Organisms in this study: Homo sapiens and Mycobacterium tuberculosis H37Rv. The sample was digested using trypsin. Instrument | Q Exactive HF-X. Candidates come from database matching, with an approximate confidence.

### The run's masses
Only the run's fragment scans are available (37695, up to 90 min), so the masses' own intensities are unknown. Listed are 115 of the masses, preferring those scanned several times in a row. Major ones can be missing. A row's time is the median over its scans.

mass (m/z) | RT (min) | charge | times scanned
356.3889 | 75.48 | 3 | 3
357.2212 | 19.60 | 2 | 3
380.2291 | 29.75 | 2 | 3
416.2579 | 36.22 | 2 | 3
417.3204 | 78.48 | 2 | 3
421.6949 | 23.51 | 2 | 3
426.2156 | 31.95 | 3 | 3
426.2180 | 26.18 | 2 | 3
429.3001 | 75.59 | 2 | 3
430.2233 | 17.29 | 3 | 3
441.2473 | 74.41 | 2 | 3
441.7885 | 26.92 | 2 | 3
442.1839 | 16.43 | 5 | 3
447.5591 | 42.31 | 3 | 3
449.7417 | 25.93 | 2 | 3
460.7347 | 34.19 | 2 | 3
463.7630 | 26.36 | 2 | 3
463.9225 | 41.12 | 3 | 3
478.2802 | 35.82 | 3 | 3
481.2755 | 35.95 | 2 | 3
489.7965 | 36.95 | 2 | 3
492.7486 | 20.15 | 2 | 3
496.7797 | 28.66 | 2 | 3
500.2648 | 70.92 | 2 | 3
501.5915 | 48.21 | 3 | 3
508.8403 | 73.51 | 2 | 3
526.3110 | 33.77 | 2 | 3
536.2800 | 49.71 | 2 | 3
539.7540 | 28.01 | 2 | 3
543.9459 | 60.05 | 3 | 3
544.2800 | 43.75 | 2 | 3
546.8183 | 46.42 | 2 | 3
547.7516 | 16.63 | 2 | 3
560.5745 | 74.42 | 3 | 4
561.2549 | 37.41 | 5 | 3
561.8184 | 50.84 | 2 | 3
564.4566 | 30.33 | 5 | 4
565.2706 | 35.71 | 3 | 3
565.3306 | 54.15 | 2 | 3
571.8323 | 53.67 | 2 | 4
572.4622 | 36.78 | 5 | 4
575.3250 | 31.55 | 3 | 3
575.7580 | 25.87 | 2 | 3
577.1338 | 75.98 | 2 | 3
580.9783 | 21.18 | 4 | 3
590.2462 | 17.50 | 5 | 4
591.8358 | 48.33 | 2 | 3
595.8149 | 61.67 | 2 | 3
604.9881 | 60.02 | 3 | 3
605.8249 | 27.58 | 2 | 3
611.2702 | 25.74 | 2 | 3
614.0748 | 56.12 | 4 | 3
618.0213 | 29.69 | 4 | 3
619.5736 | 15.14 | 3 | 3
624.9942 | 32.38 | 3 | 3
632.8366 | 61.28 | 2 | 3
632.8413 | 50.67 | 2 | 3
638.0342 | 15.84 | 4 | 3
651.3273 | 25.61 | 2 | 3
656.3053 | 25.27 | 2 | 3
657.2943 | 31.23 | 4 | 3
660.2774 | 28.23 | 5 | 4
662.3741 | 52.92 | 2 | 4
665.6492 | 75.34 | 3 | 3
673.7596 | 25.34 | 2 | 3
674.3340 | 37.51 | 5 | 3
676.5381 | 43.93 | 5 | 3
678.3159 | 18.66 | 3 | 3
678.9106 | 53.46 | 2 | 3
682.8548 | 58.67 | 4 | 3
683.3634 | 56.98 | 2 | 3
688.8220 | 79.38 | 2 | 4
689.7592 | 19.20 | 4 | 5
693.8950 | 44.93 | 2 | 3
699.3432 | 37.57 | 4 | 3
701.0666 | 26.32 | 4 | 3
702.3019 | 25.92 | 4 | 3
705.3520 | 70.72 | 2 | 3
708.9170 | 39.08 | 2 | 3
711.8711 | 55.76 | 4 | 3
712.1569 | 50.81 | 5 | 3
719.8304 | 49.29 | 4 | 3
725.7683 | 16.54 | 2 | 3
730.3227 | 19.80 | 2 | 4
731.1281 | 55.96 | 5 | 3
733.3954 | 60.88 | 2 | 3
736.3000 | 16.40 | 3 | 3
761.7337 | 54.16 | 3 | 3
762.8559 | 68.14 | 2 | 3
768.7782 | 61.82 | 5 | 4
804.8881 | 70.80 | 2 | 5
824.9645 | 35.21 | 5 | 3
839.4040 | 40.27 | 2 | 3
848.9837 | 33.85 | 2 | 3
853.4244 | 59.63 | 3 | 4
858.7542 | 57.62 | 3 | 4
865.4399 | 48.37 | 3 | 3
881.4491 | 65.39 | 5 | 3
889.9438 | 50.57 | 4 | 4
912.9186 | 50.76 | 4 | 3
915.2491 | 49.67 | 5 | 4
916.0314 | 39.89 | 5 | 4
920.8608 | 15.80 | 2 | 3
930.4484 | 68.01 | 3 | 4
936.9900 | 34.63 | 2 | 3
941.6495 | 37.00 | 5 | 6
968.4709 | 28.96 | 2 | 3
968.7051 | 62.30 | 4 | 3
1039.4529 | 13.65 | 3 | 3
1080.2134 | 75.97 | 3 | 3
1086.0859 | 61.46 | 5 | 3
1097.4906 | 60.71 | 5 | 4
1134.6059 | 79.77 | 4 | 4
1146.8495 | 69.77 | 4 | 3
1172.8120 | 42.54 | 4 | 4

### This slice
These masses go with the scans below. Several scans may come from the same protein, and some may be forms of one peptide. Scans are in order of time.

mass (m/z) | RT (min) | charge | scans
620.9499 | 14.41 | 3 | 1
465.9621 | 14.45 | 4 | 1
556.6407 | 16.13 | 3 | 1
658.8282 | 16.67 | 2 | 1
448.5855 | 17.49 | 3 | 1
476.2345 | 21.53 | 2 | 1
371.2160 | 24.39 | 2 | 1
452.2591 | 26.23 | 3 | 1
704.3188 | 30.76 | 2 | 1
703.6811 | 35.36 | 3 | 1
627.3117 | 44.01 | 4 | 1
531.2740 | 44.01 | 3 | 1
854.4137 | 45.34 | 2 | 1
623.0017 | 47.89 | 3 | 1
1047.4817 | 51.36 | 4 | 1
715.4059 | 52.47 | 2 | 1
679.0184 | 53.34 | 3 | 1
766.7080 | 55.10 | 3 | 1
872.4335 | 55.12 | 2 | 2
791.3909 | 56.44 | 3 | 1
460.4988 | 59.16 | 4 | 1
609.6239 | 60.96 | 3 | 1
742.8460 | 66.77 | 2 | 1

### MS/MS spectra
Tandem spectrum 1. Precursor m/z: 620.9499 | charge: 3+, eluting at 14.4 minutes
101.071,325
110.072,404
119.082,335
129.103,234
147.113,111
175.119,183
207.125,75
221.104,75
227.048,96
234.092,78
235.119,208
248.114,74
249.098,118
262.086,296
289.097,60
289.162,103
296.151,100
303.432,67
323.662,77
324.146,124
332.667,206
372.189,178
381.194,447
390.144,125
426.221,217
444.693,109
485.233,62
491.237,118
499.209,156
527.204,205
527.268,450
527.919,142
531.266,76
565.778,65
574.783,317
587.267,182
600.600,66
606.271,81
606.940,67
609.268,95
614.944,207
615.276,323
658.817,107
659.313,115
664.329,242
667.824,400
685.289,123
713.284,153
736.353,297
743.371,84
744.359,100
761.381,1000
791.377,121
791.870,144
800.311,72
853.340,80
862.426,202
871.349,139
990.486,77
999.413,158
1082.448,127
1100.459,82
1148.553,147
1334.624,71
Matched peaks: 761.381 -> y6 | 527.268 -> y4 | 381.194 -> y6++ | 110.072 -> imm(H) | 667.824 -> y11++ | 101.071 -> imm(Q) | 615.276 -> precursor-NH3+++ | 574.783 -> y10++ | 736.353 -> y12++ | 262.086 -> b2 | 664.329 -> y5 | 426.221 -> y3 | 235.119 -> int PH | 614.944 -> precursor-H2O+++ | 332.667 -> y5++ | 527.204 -> b4 | 862.426 -> y7 | 175.119 -> y1 | 587.267 -> y14+++ | 372.189 -> y6-H2O++ | 999.413 -> b8 | 499.209 -> a4 | 713.284 -> b5 | 1148.553 -> y10 | 791.870 -> y13-NH3++ | 871.349 -> b7 | 1082.448 -> b9-H2O | 390.144 -> b3 | 324.146 -> int HW | 685.289 -> a5 | 791.377 -> y13-H2O++ | 491.237 -> y12+++ | 659.313 -> y11-NH3++ | 658.817 -> y11-H2O++ | 289.162 -> y2 | 296.151 -> int HW-CO | 744.359 -> y6-NH3 | 743.371 -> y6-H2O | 1100.459 -> b9 | 853.340 -> b7-H2O | 234.092 -> a2 | 990.486 -> y8 | 323.662 -> y5-H2O++ | 531.266 -> y9++ | 207.125 -> int PH-CO | 800.311 -> b6 | 1334.624 -> y11 | 565.778 -> y10-H2O++ | 289.097 -> int C[+57.0215]Q
Peptide call: TC[+57.0215]QHWSAQTPHTHNR
Reliability: 99%

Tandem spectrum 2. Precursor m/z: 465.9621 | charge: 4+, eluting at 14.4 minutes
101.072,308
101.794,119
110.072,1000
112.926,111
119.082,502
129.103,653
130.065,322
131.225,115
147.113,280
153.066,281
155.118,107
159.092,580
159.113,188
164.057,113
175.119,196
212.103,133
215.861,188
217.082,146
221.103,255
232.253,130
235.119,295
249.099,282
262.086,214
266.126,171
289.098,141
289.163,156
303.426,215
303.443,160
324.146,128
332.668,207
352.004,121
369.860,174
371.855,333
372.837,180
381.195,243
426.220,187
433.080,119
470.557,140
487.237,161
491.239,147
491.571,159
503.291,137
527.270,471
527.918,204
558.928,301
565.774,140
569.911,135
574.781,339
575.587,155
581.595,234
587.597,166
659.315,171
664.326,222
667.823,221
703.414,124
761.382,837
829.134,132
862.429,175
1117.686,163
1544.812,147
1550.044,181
Same neutral mass as scan 1, in a different charge state and at about the same time. Recurring here: scan 1's y5, y5++, y6, y6++, y7, y10++, y11++ and y12+++.
Matched peaks: 110.072 -> imm(H) | 761.382 -> y6 | 159.092 -> imm(W) | 527.270 -> y4 | 574.781 -> y10++ | 101.072 -> imm(Q) | 381.195 -> y6++ | 664.326 -> y5 | 667.823 -> y11++ | 262.086 -> b2 | 332.668 -> y5++ | 175.119 -> y1 | 426.220 -> y3 | 862.429 -> y7 | 659.315 -> y11-NH3++ | 487.237 -> y8-NH3++ | 491.571 -> y12+++ 13C | 289.163 -> y2 | 491.239 -> y12+++ | 565.774 -> y10-H2O++
Peptide call: TC[+57.0215]QHWSAQTPHTHNR
Reliability: 99%

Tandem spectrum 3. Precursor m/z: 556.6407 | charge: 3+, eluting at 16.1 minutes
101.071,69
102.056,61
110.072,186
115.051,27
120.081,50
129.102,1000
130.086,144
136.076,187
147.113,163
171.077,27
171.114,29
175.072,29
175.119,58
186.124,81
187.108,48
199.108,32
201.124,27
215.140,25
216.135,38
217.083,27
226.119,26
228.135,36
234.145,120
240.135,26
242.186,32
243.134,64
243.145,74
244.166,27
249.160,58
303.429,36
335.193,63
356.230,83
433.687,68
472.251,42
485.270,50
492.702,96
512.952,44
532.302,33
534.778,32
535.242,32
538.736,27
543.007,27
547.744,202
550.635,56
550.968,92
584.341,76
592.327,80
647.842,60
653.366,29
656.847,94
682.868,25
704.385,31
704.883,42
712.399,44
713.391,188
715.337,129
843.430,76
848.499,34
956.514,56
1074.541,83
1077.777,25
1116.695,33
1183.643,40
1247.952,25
Matched peaks: 129.102 -> y1-H2O | 713.391 -> y12++ | 110.072 -> imm(H) | 147.113 -> y1 | 130.086 -> y1-NH3 | 715.337 -> y6 | 234.145 -> y2 | 656.847 -> y11++ | 550.968 -> precursor-NH3+++ | 356.230 -> b4 | 186.124 -> int GK | 592.327 -> y10++ | 843.430 -> y7 | 584.341 -> b6 | 243.145 -> b3 | 101.071 -> imm(Q) | 243.134 -> int IE | 335.193 -> y3 | 102.056 -> imm(E) | 647.842 -> y11-H2O++ | 956.514 -> y8 | 550.635 -> precursor-H2O+++ | 485.270 -> b5 | 712.399 -> b7 | 704.883 -> y12-NH3++ | 472.251 -> y4 | 1183.643 -> y10 | 216.135 -> y2-H2O | 228.135 -> int VQ | 242.186 -> int KI | 704.385 -> y12-H2O++ | 115.051 -> b2 | 226.119 -> b3-NH3 | 215.140 -> int IE-CO
Peptide call: GGKIEVQLKNEHTSK
Reliability: 99%

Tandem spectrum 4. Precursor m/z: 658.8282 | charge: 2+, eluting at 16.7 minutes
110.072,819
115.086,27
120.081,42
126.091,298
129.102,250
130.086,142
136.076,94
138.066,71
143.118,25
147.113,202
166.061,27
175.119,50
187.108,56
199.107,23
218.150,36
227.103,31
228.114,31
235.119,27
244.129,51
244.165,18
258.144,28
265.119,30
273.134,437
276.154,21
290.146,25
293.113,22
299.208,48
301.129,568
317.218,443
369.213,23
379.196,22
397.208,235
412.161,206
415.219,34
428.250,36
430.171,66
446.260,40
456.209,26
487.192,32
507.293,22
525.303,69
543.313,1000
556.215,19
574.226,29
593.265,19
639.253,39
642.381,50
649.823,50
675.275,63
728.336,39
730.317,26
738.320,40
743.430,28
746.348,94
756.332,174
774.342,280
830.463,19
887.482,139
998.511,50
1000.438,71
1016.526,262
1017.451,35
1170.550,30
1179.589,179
Matched peaks: 543.313 -> y4 | 110.072 -> imm(H) | 301.129 -> b2 | 317.218 -> y2 | 273.134 -> a2 | 126.091 -> imm(K(ac)-NH3) | 774.342 -> b7 | 1016.526 -> y9 | 129.102 -> y1-H2O | 397.208 -> int PEK[+42.0106] | 412.161 -> b3-H2O | 147.113 -> y1 | 1179.589 -> y10 | 756.332 -> b7-H2O | 130.086 -> y1-NH3 | 887.482 -> y8 | 136.076 -> imm(Y) | 746.348 -> a7 | 1000.438 -> b9 | 525.303 -> y4-H2O | 430.171 -> b3 | 675.275 -> b6 | 649.823 -> precursor-H2O++ | 642.381 -> y5 | 998.511 -> y9-H2O | 299.208 -> y2-H2O | 446.260 -> y3 | 428.250 -> y3-H2O | 487.192 -> b4 | 227.103 -> int PE | 265.119 -> int YE-CO | 1170.550 -> b10 | 574.226 -> b5 | 743.430 -> y6 | 143.118 -> imm(K(ac)) | 199.107 -> int PE-CO | 293.113 -> int YE | 379.196 -> int PEK[+42.0106]-H2O | 830.463 -> y7 | 556.215 -> b5-H2O
Peptide call: HYEGSTVPEK[+42.0106]K
Reliability: 90%

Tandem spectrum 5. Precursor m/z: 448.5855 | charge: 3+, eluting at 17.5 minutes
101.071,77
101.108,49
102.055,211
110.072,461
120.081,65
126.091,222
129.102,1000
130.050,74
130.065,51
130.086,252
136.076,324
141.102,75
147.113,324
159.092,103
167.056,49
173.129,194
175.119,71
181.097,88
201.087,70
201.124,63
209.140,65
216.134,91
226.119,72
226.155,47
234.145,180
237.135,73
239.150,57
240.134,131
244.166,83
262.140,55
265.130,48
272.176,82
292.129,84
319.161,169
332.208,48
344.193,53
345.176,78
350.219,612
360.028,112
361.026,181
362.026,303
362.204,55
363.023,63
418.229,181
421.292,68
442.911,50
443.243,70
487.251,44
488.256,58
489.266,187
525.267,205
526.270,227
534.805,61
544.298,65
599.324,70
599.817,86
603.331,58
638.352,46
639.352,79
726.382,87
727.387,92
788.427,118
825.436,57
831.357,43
Matched peaks: 129.102 -> y1-H2O | 147.113 -> y1 | 130.086 -> y1-NH3 | 489.266 -> y5 | 418.229 -> y4 | 319.161 -> y3 | 240.134 -> b2-NH3 | 788.427 -> y7 | 159.092 -> imm(W) | 599.817 -> y10-NH3++ | 101.071 -> imm(Q) | 443.243 -> b3 | 599.324 -> b10++ | 120.081 -> b2-H2O++ | 544.298 -> y9++ | 239.150 -> b2-H2O | 262.140 -> y2 | 442.911 -> precursor-NH3+++ | 101.108 -> a1
Peptide call: KQWINK[+57.0215]AVGDK
Reliability: 65%
Lower-ranked matches: other (confidence 35%)

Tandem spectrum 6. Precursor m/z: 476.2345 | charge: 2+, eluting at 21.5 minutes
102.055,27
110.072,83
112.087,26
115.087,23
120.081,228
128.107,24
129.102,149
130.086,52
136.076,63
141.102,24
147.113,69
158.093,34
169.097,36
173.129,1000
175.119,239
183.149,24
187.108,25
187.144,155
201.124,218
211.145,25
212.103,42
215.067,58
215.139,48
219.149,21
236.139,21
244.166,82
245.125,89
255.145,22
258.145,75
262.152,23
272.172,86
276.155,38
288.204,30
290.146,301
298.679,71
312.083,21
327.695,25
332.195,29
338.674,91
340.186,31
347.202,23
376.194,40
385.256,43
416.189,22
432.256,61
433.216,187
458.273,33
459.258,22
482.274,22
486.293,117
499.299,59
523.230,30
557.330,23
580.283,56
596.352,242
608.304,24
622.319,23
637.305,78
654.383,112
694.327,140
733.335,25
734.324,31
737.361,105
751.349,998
Matched peaks: 173.129 -> a2 | 751.349 -> y9 | 175.119 -> y1 | 120.081 -> imm(F) | 201.124 -> b2 | 433.216 -> y5 | 694.327 -> y8 | 245.125 -> y2-NH3 | 637.305 -> y7 | 258.145 -> b3 | 580.283 -> y6 | 376.194 -> y4 | 158.093 -> y1-NH3 | 734.324 -> y9-NH3 | 112.087 -> imm(R-NH3) | 733.335 -> y9-H2O | 262.152 -> y2 | 416.189 -> y5-NH3
Peptide call: SLGGGFGGGSR
Reliability: 99%

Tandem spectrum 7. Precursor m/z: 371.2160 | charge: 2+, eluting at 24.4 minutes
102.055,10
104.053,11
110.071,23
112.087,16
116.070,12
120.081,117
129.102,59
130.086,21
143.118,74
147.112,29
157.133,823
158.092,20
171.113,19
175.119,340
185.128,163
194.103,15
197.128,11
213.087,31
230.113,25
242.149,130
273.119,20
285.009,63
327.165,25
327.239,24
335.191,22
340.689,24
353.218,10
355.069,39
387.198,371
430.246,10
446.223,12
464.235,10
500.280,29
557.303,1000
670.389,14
Matched peaks: 557.303 -> y5 | 157.133 -> a2 | 387.198 -> y3 | 175.119 -> y1 | 185.128 -> b2 | 242.149 -> b3 | 143.118 -> int LG-CO | 213.087 -> int DP | 500.280 -> y4 | 158.092 -> y1-NH3 | 171.113 -> int LG | 112.087 -> imm(R-NH3) | 670.389 -> y6
Peptide call: ALGLDPR
Reliability: 70%
Lower-ranked matches: ALGLPDR (confidence 25%)
The order of two neighbouring residues is in doubt.

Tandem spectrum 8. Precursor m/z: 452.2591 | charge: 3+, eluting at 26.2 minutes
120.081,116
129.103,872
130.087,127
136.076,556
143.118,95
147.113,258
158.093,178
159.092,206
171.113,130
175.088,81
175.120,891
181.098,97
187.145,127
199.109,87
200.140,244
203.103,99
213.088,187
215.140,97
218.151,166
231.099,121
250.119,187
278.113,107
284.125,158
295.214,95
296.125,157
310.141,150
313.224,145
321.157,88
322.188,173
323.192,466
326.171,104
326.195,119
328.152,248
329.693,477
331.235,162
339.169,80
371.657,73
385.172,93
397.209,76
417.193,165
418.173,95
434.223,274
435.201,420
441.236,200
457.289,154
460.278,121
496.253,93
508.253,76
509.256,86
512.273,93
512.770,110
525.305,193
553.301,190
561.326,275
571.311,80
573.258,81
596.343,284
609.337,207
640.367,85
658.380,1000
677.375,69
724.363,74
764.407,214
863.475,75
Matched peaks: 658.380 -> y6 | 129.103 -> y1-H2O | 329.693 -> y6++ | 596.343 -> b6 | 561.326 -> y5 | 147.113 -> y1 | 328.152 -> int PTE | 200.140 -> b2 | 441.236 -> int PTEL | 525.305 -> b5 | 218.151 -> y2 | 331.235 -> y3 | 284.125 -> int PDA | 310.141 -> int PTE-H2O | 313.224 -> b3 | 130.087 -> y1-NH3 | 460.278 -> y4 | 512.770 -> b10++ | 326.171 -> int LPD | 295.214 -> b3-H2O | 512.273 -> int PTELA | 385.172 -> int PDAT | 640.367 -> y6-H2O | 397.209 -> int LPDA
Peptide call: AKLPDATPTELAK
Reliability: 99%

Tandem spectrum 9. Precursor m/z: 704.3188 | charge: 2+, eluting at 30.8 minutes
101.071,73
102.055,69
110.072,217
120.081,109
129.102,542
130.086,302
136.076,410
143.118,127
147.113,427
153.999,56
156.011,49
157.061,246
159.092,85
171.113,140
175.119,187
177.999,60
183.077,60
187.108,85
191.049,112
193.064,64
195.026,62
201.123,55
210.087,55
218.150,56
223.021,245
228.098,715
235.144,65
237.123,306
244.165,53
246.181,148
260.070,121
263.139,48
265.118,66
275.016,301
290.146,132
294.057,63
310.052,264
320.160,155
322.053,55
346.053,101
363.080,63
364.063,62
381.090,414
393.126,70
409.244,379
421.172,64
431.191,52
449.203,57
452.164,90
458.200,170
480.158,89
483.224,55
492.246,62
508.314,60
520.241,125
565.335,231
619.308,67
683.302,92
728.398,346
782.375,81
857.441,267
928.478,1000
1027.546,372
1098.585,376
Matched peaks: 928.478 -> y8 | 129.102 -> y1-H2O | 147.113 -> y1 | 381.090 -> b3 | 136.076 -> imm(Y) | 409.244 -> y3 | 1098.585 -> y10 | 1027.546 -> y9 | 728.398 -> y6 | 130.086 -> y1-NH3 | 857.441 -> y7 | 310.052 -> b2 | 565.335 -> y5 | 320.160 -> int YGV | 246.181 -> y2 | 171.113 -> int AV | 143.118 -> int AV-CO | 452.164 -> a4 | 480.158 -> b4 | 393.126 -> int C[+119.0041]AV | 102.055 -> imm(E) | 235.144 -> int VY-CO | 421.172 -> int AEYG | 363.080 -> b3-H2O | 294.057 -> int C[+119.0041]A | 508.314 -> y4 | 449.203 -> int EYGV | 483.224 -> int YGVY | 263.139 -> int VY
Peptide call: SC[+119.0041]AVAEYGVYVK
Reliability: 90%

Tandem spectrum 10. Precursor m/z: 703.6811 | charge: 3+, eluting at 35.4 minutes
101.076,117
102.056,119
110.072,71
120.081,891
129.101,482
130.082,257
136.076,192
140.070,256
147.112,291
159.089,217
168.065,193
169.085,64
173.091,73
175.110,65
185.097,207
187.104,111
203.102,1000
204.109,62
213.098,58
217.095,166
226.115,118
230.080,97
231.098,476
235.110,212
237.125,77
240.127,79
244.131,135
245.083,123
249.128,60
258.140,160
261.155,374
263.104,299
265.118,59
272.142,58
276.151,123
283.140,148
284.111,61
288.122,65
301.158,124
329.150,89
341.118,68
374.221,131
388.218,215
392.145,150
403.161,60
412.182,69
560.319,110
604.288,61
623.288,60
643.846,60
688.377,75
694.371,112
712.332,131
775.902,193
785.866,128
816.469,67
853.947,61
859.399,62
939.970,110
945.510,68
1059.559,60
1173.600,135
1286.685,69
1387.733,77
Matched peaks: 203.102 -> a2 | 129.101 -> y1-H2O | 231.098 -> b2 | 261.155 -> y2 | 147.112 -> y1 | 159.089 -> imm(W) | 775.902 -> y12++ | 136.076 -> imm(Y) | 244.131 -> y2-NH3 | 1173.600 -> y9 | 102.056 -> imm(E) | 694.371 -> y11++ | 939.970 -> y16++ | 560.319 -> y4 | 1387.733 -> y11 | 688.377 -> y5 | 1286.685 -> y10 | 945.510 -> y7 | 816.469 -> y6 | 288.122 -> b3 | 859.399 -> b15-H2O++ | 853.947 -> y14++ | 643.846 -> y10++ | 1059.559 -> y8
Peptide call: TEGDGVYTLNNEKQWINK
Reliability: 99%

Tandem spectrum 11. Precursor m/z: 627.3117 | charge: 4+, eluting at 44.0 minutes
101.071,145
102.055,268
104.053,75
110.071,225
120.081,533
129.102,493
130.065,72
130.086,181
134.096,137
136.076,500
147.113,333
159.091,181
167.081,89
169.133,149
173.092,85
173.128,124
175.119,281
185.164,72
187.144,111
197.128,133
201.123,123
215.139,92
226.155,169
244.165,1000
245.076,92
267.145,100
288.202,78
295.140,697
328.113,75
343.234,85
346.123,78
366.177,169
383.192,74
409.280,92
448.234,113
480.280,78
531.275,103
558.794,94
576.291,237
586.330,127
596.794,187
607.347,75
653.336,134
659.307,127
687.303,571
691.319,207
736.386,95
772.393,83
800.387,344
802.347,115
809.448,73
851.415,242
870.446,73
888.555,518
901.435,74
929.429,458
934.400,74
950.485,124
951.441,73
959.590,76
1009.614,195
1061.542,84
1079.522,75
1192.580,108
Matched peaks: 120.081 -> imm(F) | 136.076 -> imm(Y) | 175.119 -> y1 | 576.291 -> y4 | 110.071 -> imm(H) | 691.319 -> y5 | 596.794 -> b9++ | 366.177 -> int DHL | 101.071 -> imm(Q) | 653.336 -> b10++ | 802.347 -> y6-NH3 | 448.234 -> y3 | 1192.580 -> b9 | 531.275 -> b8++ | 1061.542 -> b8 | 288.202 -> y2 | 104.053 -> imm(M) | 934.400 -> y7 | 383.192 -> int PVAD
Peptide call: FTDHLK[+57.0215]YVMLPVADQDQC[+57.0215]IR
Reliability: 40%
Lower-ranked matches: FTDH[+57.0215]LKYVMLPVADQDQC[+57.0215]IR (confidence 20%); [+57.0215]-FTDHLKYVMLPVADQDQC[+57.0215]IR (confidence 10%); other (confidence 30%)
Too few site-determining ions to place the modification firmly.

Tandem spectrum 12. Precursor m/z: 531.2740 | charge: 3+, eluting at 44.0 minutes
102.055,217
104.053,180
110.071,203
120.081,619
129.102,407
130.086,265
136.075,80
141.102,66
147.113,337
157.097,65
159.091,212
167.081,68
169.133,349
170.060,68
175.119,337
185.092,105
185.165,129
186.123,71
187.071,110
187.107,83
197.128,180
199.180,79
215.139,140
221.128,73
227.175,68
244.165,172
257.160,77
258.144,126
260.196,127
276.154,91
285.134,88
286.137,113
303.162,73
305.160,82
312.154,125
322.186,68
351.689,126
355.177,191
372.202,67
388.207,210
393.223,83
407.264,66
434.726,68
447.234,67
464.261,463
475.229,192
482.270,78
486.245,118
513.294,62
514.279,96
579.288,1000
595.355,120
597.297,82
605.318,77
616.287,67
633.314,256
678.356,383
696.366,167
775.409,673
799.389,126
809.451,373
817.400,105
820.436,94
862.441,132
Matched peaks: 579.288 -> y5 | 775.409 -> y7 | 120.081 -> imm(F) | 464.261 -> y4 | 678.356 -> y6 | 169.133 -> int PV-CO | 175.119 -> y1 | 633.314 -> b4 | 159.091 -> imm(W) | 388.207 -> y7++ | 355.177 -> b2-NH3 | 197.128 -> int PV | 862.441 -> y8 | 799.389 -> b6-H2O | 312.154 -> int PVD | 486.245 -> b3 | 286.137 -> int VDA | 187.071 -> int DA | 817.400 -> b6 | 185.092 -> int PS | 393.223 -> y3 | 305.160 -> y2-NH3 | 605.318 -> a4 | 167.081 -> int PS-H2O | 322.186 -> y2 | 372.202 -> b2 | 616.287 -> b4-NH3 | 447.234 -> y4-NH3 | 157.097 -> int PS-CO
Peptide call: WK[+57.0215]NFPSPVDAAFR
Reliability: 70%
Lower-ranked matches: other (confidence 30%)

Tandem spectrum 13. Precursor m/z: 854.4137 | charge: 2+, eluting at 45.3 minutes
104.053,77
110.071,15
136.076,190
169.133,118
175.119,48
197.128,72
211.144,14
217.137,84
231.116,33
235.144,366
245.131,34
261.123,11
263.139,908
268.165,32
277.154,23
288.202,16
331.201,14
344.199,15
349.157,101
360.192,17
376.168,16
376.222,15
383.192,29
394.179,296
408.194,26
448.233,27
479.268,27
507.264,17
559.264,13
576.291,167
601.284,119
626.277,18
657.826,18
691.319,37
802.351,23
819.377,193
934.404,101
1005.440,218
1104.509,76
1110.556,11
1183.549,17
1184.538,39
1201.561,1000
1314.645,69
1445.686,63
Matched peaks: 1201.561 -> y10 | 263.139 -> b2 | 235.144 -> a2 | 394.179 -> b3 | 1005.440 -> y8 | 819.377 -> y6 | 136.076 -> imm(Y) | 576.291 -> y4 | 601.284 -> y10++ | 169.133 -> int PV-CO | 934.404 -> y7 | 104.053 -> imm(M) | 1104.509 -> y9 | 197.128 -> int PV | 1314.645 -> y11 | 1445.686 -> y12 | 175.119 -> y1 | 1184.538 -> y10-NH3 | 691.319 -> y5 | 245.131 -> b2-H2O | 231.116 -> int VM | 268.165 -> int PVA | 383.192 -> int PVAD | 448.233 -> y3 | 479.268 -> a4 | 802.351 -> y6-NH3 | 657.826 -> y11++ | 626.277 -> int PVADQD | 507.264 -> b4 | 1183.549 -> y10-H2O | 288.202 -> y2 | 376.168 -> b3-H2O | 344.199 -> int VML | 211.144 -> int LP | 559.264 -> y4-NH3
Peptide call: YVMLPVADQDQC[+57.0215]IR
Reliability: 99%

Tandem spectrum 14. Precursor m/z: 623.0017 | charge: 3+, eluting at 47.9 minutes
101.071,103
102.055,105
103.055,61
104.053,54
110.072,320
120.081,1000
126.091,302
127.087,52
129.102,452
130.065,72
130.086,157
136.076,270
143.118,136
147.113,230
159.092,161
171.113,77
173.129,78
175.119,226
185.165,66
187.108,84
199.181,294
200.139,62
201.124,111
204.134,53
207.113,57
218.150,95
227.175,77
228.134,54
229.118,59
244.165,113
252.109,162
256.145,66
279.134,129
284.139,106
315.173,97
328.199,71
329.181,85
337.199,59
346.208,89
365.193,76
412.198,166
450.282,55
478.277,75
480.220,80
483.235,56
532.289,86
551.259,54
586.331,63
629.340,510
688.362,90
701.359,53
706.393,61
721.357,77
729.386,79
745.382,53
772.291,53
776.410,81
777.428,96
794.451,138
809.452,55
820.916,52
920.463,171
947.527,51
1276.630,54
Matched peaks: 120.081 -> imm(F) | 629.340 -> y5 | 129.102 -> y1-H2O | 110.072 -> imm(H) | 126.091 -> imm(K(ac)-NH3) | 199.181 -> a2 | 147.113 -> y1 | 920.463 -> y8 | 412.198 -> int PWQ | 252.109 -> int GGH | 159.092 -> imm(W) | 130.086 -> y1-NH3 | 143.118 -> imm(K(ac)) | 201.124 -> y2-NH3 | 284.139 -> int PW | 101.071 -> imm(Q) | 315.173 -> y5++ | 777.428 -> b8 | 218.150 -> y2 | 346.208 -> y3 | 532.289 -> y4 | 329.181 -> y3-NH3 | 776.410 -> y6 | 171.113 -> int LG | 227.175 -> b2 | 365.193 -> int LGGH | 478.277 -> b5 | 328.199 -> y3-H2O | 256.145 -> int PW-CO | 200.139 -> y2-H2O | 706.393 -> b7 | 229.118 -> int LD | 483.235 -> int PWQA | 450.282 -> a5 | 228.134 -> int K[+42.0106]G | 1276.630 -> y11 | 820.916 -> y15++ | 947.527 -> b9
Peptide call: ILGGHLDAK[+42.0106]GSFPWQAK
Reliability: 90%

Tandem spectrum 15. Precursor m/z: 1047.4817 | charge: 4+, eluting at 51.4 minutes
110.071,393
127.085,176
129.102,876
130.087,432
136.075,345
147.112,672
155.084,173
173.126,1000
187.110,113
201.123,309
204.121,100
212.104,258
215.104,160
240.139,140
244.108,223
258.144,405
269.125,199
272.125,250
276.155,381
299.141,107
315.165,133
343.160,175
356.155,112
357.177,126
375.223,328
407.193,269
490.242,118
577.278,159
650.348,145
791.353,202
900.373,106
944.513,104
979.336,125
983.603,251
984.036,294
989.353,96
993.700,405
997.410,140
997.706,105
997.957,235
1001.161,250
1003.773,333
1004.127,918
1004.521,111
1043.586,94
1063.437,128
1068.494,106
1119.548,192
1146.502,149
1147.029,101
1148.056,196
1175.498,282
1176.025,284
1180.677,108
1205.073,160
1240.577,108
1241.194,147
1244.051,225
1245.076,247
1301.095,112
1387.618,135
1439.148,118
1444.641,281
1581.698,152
Matched peaks: 129.102 -> y1-H2O | 147.112 -> y1 | 130.087 -> y1-NH3 | 258.144 -> y2-H2O | 110.071 -> imm(H) | 276.155 -> y2 | 136.075 -> imm(Y) | 375.223 -> y3 | 1444.641 -> y12 | 212.104 -> int GPG | 791.353 -> y13++ | 269.125 -> int GPN | 1148.056 -> y20++ | 1119.548 -> y19++ | 1205.073 -> y21++ | 577.278 -> y5 | 1581.698 -> y13 | 1387.618 -> y11 | 1063.437 -> y8 | 357.177 -> b4 | 356.155 -> int GPNS | 900.373 -> y7
Peptide call: DGALC[+57.0215]MEKSLGPNSC[+57.0215]SANGPGLYLIHGPNLYC[+57.0215]YSDVEK
Reliability: 90%

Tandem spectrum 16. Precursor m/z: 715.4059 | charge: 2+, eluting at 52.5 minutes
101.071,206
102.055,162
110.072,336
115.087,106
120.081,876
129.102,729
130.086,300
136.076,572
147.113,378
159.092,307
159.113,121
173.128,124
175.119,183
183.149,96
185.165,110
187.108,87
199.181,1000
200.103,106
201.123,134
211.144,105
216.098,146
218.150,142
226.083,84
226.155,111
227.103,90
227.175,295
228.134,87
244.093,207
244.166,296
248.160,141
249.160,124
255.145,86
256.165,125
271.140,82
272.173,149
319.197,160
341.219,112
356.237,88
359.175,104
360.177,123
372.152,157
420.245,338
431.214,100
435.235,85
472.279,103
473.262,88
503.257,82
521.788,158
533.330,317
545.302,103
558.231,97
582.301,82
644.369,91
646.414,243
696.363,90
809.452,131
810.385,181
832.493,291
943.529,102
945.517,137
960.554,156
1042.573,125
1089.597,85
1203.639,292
Matched peaks: 199.181 -> a2 | 129.102 -> y1-H2O | 147.113 -> y1 | 420.245 -> y4 | 533.330 -> y5 | 159.092 -> imm(W) | 130.086 -> y1-NH3 | 227.175 -> b2 | 1203.639 -> y10 | 832.493 -> y7 | 646.414 -> y6 | 101.071 -> imm(Q) | 102.055 -> imm(E) | 319.197 -> y3 | 372.152 -> int NEQ | 960.554 -> y8 | 218.150 -> y2 | 201.123 -> y2-NH3 | 341.219 -> b3 | 545.302 -> y9++ | 943.529 -> y8-NH3 | 558.231 -> int NEQW | 1089.597 -> y9
Peptide call: LINEQWLLTTAK
Reliability: 99%

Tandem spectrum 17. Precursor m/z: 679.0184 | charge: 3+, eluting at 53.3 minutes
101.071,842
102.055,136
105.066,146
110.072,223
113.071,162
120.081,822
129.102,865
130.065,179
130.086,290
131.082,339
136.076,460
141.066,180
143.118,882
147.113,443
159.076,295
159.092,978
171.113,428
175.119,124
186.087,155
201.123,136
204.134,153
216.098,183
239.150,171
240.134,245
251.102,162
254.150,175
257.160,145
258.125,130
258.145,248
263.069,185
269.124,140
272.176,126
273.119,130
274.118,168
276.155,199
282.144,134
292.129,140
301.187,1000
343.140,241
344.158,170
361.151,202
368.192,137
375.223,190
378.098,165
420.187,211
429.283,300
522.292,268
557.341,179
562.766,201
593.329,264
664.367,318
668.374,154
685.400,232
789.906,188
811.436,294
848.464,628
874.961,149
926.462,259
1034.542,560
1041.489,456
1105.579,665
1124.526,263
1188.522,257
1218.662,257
Matched peaks: 301.187 -> y3 | 159.092 -> imm(W) | 129.102 -> y1-H2O | 101.071 -> imm(Q) | 1105.579 -> y9 | 848.464 -> y7 | 1034.542 -> y8 | 136.076 -> imm(Y) | 147.113 -> y1 | 131.082 -> a2 | 429.283 -> y4 | 159.076 -> b2 | 130.086 -> y1-NH3 | 1218.662 -> y10 | 258.145 -> int GIS | 240.134 -> int GIS-H2O | 343.140 -> int SSW-H2O | 685.400 -> y6 | 420.187 -> int YQQ | 361.151 -> int SSW | 789.906 -> y13++ | 216.098 -> int SQ | 141.066 -> b2-H2O | 557.341 -> y5 | 344.158 -> b4 | 274.118 -> int SW | 186.087 -> int QG | 668.374 -> y6-NH3 | 204.134 -> y2 | 874.961 -> y15++ | 257.160 -> int QK | 269.124 -> b3-H2O | 292.129 -> int YQ | 201.123 -> int IS | 258.125 -> int AW | 273.119 -> int SQG
Peptide call: ASQGISSWLAWYQQKPGK
Reliability: 99%
Further peaks fit a co-eluting peptide: AVM[+15.9949]DDFAAFVEK (2+, m/z 679.82): 171.113 -> b2 | 276.155 -> y2 | 375.223 -> y3 | 522.292 -> y4 | 593.329 -> y5 | 664.367 -> y6 | 811.436 -> y7 | 926.462 -> y8 | 1041.489 -> y9 | 1188.522 -> y10

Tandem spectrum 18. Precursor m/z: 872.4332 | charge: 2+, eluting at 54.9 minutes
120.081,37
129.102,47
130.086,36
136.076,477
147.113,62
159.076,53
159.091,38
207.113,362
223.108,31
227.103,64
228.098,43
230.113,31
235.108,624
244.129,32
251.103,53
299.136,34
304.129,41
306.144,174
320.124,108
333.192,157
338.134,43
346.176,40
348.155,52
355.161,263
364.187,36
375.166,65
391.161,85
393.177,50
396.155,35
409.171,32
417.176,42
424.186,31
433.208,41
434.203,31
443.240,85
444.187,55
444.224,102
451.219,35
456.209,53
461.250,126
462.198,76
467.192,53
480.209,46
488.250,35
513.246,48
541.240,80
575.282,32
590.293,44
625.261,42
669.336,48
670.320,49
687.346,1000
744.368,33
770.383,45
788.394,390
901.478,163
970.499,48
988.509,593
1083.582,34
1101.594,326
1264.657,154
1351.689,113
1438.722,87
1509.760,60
Matched peaks: 687.346 -> y5 | 235.108 -> b2 | 988.509 -> y8 | 136.076 -> imm(Y) | 788.394 -> y6 | 207.113 -> a2 | 1101.594 -> y9 | 355.161 -> int PEQ | 306.144 -> b3 | 901.478 -> y7 | 333.192 -> y2 | 1264.657 -> y10 | 461.250 -> y3 | 1351.689 -> y11 | 320.124 -> int SSY-H2O | 444.224 -> y3-NH3 | 1438.722 -> y12 | 443.240 -> y3-H2O | 541.240 -> int PEQW | 462.198 -> b5-H2O | 375.166 -> b4-H2O | 227.103 -> int PE | 147.113 -> y1 | 1509.760 -> y13 | 444.187 -> int EQW | 159.076 -> int AS | 251.103 -> int SY | 456.209 -> int TPEQ | 393.177 -> b4 | 670.320 -> y5-NH3 | 970.499 -> y8-H2O | 669.336 -> y5-H2O | 129.102 -> y1-H2O | 480.209 -> b5 | 770.383 -> y6-H2O | 590.293 -> y4 | 338.134 -> int SSY | 625.261 -> b6-H2O | 346.176 -> int SYL-H2O | 159.091 -> imm(W) | 364.187 -> int SYL | 130.086 -> y1-NH3 | 451.219 -> int SSYL | 1083.582 -> y9-H2O | 409.171 -> int ASSY | 223.108 -> int SY-CO | 230.113 -> int AAS
Peptide call: YAASSYLSLTPEQWK
Reliability: 99%

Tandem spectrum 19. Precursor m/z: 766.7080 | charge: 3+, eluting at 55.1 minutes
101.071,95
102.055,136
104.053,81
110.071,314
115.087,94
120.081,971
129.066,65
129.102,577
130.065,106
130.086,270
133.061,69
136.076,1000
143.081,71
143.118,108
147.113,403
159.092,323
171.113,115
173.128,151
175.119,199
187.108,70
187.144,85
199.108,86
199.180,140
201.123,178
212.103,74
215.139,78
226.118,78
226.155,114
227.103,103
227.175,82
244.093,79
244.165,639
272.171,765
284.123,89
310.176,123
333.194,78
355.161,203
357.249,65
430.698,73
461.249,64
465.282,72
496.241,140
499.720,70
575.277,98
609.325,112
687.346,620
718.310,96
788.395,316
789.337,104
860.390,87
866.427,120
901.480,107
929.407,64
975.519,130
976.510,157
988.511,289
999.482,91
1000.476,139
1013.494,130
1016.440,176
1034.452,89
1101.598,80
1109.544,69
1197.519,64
Compared with scan 18, the neutral mass is about 554.25 Da heavier. Recurring here: that scan's y1, y2, y3, y5, y6, y7, y8 and y9. Moved by the same mass: that scan's b3 to 860.390 (b8 here), b5 to 1034.452 (b10 here).
Matched peaks: 136.076 -> imm(Y) | 687.346 -> y5 | 129.102 -> y1-H2O | 147.113 -> y1 | 159.092 -> imm(W) | 788.395 -> y6 | 988.511 -> y8 | 130.086 -> y1-NH3 | 355.161 -> int PEQ | 1016.440 -> b10-H2O | 102.055 -> imm(E) | 901.480 -> y7 | 718.310 -> b6 | 101.071 -> imm(Q) | 1034.452 -> b10 | 860.390 -> b8 | 1101.598 -> y9 | 333.194 -> y2 | 430.698 -> b8++ | 461.249 -> y3 | 929.407 -> b9-H2O | 1197.519 -> b11
Peptide call: [-17.0265]-QSNNKYAASSYLSLTPEQWK
Reliability: 99%

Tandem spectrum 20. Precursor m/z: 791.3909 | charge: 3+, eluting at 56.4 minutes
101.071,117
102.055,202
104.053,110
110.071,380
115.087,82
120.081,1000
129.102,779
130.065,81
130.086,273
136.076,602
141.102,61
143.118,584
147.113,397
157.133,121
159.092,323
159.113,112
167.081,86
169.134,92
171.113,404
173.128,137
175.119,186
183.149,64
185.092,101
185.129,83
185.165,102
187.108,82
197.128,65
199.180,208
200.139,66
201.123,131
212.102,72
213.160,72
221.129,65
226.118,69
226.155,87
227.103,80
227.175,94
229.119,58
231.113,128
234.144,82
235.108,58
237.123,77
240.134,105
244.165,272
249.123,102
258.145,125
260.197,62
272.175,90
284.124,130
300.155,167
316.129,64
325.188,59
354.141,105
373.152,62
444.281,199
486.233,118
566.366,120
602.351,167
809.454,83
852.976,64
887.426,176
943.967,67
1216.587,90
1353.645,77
Matched peaks: 129.102 -> y1-H2O | 136.076 -> imm(Y) | 143.118 -> a2 | 171.113 -> b2 | 147.113 -> y1 | 110.071 -> imm(H) | 159.092 -> imm(W) | 130.086 -> y1-NH3 | 102.055 -> imm(E) | 444.281 -> y4 | 887.426 -> y16++ | 300.155 -> b3 | 258.145 -> int IGS | 486.233 -> b4 | 240.134 -> int IGS-H2O | 1216.587 -> y11 | 1353.645 -> y12 | 943.967 -> y17++ | 260.197 -> y2
Peptide call: GLEWIGSIYHSGSTYYNPSLK
Reliability: 90%

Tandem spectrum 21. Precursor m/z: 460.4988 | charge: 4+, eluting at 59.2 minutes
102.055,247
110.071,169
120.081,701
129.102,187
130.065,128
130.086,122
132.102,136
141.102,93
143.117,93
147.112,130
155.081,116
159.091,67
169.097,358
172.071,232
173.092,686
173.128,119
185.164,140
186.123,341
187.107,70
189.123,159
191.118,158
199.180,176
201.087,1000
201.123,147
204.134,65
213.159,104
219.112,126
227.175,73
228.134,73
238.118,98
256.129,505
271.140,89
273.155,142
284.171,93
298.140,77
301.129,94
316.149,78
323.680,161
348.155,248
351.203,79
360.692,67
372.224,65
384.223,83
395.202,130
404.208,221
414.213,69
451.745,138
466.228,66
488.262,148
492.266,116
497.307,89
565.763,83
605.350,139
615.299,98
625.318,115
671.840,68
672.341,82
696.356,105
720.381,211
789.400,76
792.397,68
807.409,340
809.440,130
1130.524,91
Matched peaks: 120.081 -> imm(F) | 186.123 -> y2-H2O | 129.102 -> y1-H2O | 199.180 -> a2 | 110.071 -> imm(H) | 488.262 -> y4 | 809.440 -> y7 | 147.112 -> y1 | 130.086 -> y1-NH3 | 625.318 -> y5 | 696.356 -> y6 | 615.299 -> y10++ | 1130.524 -> y9 | 497.307 -> b5 | 271.140 -> int GNV | 565.763 -> y9++ | 384.223 -> int LGNV | 672.341 -> y11++ 13C | 351.203 -> y3 | 227.175 -> b2 | 187.107 -> y2-NH3 | 671.840 -> y11++ | 204.134 -> y2
Peptide call: LLGNVLVC[+119.0041]VLAHHFGK
Reliability: 85%
Lower-ranked matches: other (confidence 15%)

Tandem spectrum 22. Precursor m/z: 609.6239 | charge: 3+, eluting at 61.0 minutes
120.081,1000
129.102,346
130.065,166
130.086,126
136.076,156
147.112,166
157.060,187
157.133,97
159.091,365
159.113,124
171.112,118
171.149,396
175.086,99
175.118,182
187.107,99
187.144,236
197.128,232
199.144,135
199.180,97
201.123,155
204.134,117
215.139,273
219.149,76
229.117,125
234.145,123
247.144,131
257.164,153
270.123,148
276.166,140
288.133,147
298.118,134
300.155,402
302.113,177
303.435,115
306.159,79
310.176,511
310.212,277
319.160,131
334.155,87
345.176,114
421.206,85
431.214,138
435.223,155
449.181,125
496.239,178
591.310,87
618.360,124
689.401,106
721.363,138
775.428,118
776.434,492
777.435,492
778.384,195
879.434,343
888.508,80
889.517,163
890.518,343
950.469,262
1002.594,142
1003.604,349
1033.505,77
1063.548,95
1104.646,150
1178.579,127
Matched peaks: 120.081 -> imm(F) | 300.155 -> int DLA | 159.091 -> imm(W) | 879.434 -> y7 | 950.469 -> y8 | 778.384 -> y6 | 175.118 -> y1 | 288.133 -> a2 | 431.214 -> y7-H2O++ | 721.363 -> y5 | 298.118 -> b2-H2O | 1178.579 -> y10 | 449.181 -> int FWD | 1063.548 -> y9
Peptide call: EWFWDLATGTMK[+57.0215]ER
Reliability: 60%
Lower-ranked matches: EWFWDLATGTM[+57.0215]KER (confidence 10%); EWFWDLATGTMKE[+57.0215]R (confidence 5%); other (confidence 25%)
Too few site-determining ions to place the modification firmly.

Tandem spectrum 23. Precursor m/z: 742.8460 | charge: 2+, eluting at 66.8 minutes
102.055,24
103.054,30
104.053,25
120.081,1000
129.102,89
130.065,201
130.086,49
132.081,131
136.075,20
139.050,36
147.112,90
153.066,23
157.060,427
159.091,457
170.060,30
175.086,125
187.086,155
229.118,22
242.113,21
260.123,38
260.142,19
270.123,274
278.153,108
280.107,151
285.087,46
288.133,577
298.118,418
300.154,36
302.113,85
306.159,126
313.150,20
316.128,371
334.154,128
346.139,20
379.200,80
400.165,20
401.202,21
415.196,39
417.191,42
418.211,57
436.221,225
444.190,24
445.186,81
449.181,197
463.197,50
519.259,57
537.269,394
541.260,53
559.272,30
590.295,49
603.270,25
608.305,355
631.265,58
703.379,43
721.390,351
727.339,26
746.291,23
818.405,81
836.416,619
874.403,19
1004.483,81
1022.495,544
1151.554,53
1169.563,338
Matched peaks: 120.081 -> imm(F) | 836.416 -> y8 | 288.133 -> a2 | 1022.495 -> y9 | 159.091 -> imm(W) | 298.118 -> b2-H2O | 537.269 -> y5 | 316.128 -> b2 | 608.305 -> y6 | 721.390 -> y7 | 1169.563 -> y10 | 436.221 -> y4 | 449.181 -> int FWD | 334.154 -> int WF | 306.159 -> int WF-CO | 278.153 -> y2 | 147.112 -> y1 | 129.102 -> y1-H2O | 302.113 -> int WD | 818.405 -> y8-H2O | 445.186 -> b3-H2O | 1004.483 -> y9-H2O | 379.200 -> y3 | 631.265 -> b4-H2O | 519.259 -> y5-H2O | 418.211 -> y4-H2O | 1151.554 -> y10-H2O | 463.197 -> b3 | 130.086 -> y1-NH3 | 590.295 -> y6-H2O | 703.379 -> y7-H2O | 415.196 -> int WDL | 260.123 -> int TGT | 300.154 -> int DLA | 104.053 -> imm(M) | 102.055 -> a1 | 746.291 -> b5-H2O | 229.118 -> int DL | 401.202 -> int DLAT | 242.113 -> int TGT-H2O | 260.142 -> y2-H2O
Peptide call: EWFWDLATGTMK
Reliability: 99%

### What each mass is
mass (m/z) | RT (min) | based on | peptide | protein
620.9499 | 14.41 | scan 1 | TC[+57.0215]QHWSAQTPHTHNR | PLG
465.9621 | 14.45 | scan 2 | TC[+57.0215]QHWSAQTPHTHNR | PLG
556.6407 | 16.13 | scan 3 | GGKIEVQLKNEHTSK | PROS1
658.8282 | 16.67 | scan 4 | HYEGSTVPEK[+42.0106]K | HP
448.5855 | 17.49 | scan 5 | KQWINK[+57.0215]AVGDK (uncertain) | HP (or a close relative), if the peptide is right
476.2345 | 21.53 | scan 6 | SLGGGFGGGSR | KRT9 (or a close relative)
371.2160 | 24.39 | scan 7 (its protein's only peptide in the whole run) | ALGLDPR (uncertain) | TFAP2E, if the peptide is right (rests on one peptide)
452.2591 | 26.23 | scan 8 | AKLPDATPTELAK | GC
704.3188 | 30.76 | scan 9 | SC[+119.0041]AVAEYGVYVK | HP (or a close relative)
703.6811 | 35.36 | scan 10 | TEGDGVYTLNNEKQWINK | HP
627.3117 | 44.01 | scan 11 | FTDHLK[+57.0215]YVMLPVADQDQC[+57.0215]IR (only a guess) | HP, if the peptide is right
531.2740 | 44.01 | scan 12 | WK[+57.0215]NFPSPVDAAFR (uncertain) | HPX, if the peptide is right
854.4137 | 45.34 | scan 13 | YVMLPVADQDQC[+57.0215]IR | HP
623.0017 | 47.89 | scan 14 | ILGGHLDAK[+42.0106]GSFPWQAK | HP (or a close relative)
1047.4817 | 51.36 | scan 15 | DGALC[+57.0215]MEKSLGPNSC[+57.0215]SANGPGLYLIHGPNLYC[+57.0215]YSDVEK | HPX
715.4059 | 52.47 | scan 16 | LINEQWLLTTAK | HP (or a close relative)
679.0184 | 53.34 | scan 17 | ASQGISSWLAWYQQKPGK | IGKV1D-12 (or a close relative)
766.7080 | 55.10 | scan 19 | [-17.0265]-QSNNKYAASSYLSLTPEQWK | Immunoglobulin lambda-1 light chain (P0DOX8) (or a close relative)
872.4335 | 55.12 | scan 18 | YAASSYLSLTPEQWK | Immunoglobulin lambda-1 light chain (P0DOX8) (or a close relative)
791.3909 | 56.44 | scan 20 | GLEWIGSIYHSGSTYYNPSLK | IGHV4-38-2
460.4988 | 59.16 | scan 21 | LLGNVLVC[+119.0041]VLAHHFGK | HBB (or a close relative)
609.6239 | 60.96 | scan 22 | EWFWDLATGTMK[+57.0215]ER (uncertain) | HPX, if the peptide is right
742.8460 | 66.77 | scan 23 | EWFWDLATGTMK | HPX

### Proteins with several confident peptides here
- Scans 4, 9, 10, 13, 14 and 16: 6 peptides of Haptoglobin (HP, P00738). These scans cover residues 119-136, 162-178, 191-202, 298-322 and 380-391 of its 406 residues. 3 of the peptides could also come from a close relative. Scans 5 and 11 may belong here too.
- Scans 15 and 23: 2 peptides of Hemopexin (HPX, P02790). These scans cover residues 167-178 and 404-441 of its 462 residues. Scans 12 and 22 may belong here too.
- Scans 18 and 19: 2 peptides of Immunoglobulin lambda-1 light chain (P0DOX8). These scans cover residues 171-190 of its 216 residues. Each could also come from a close relative.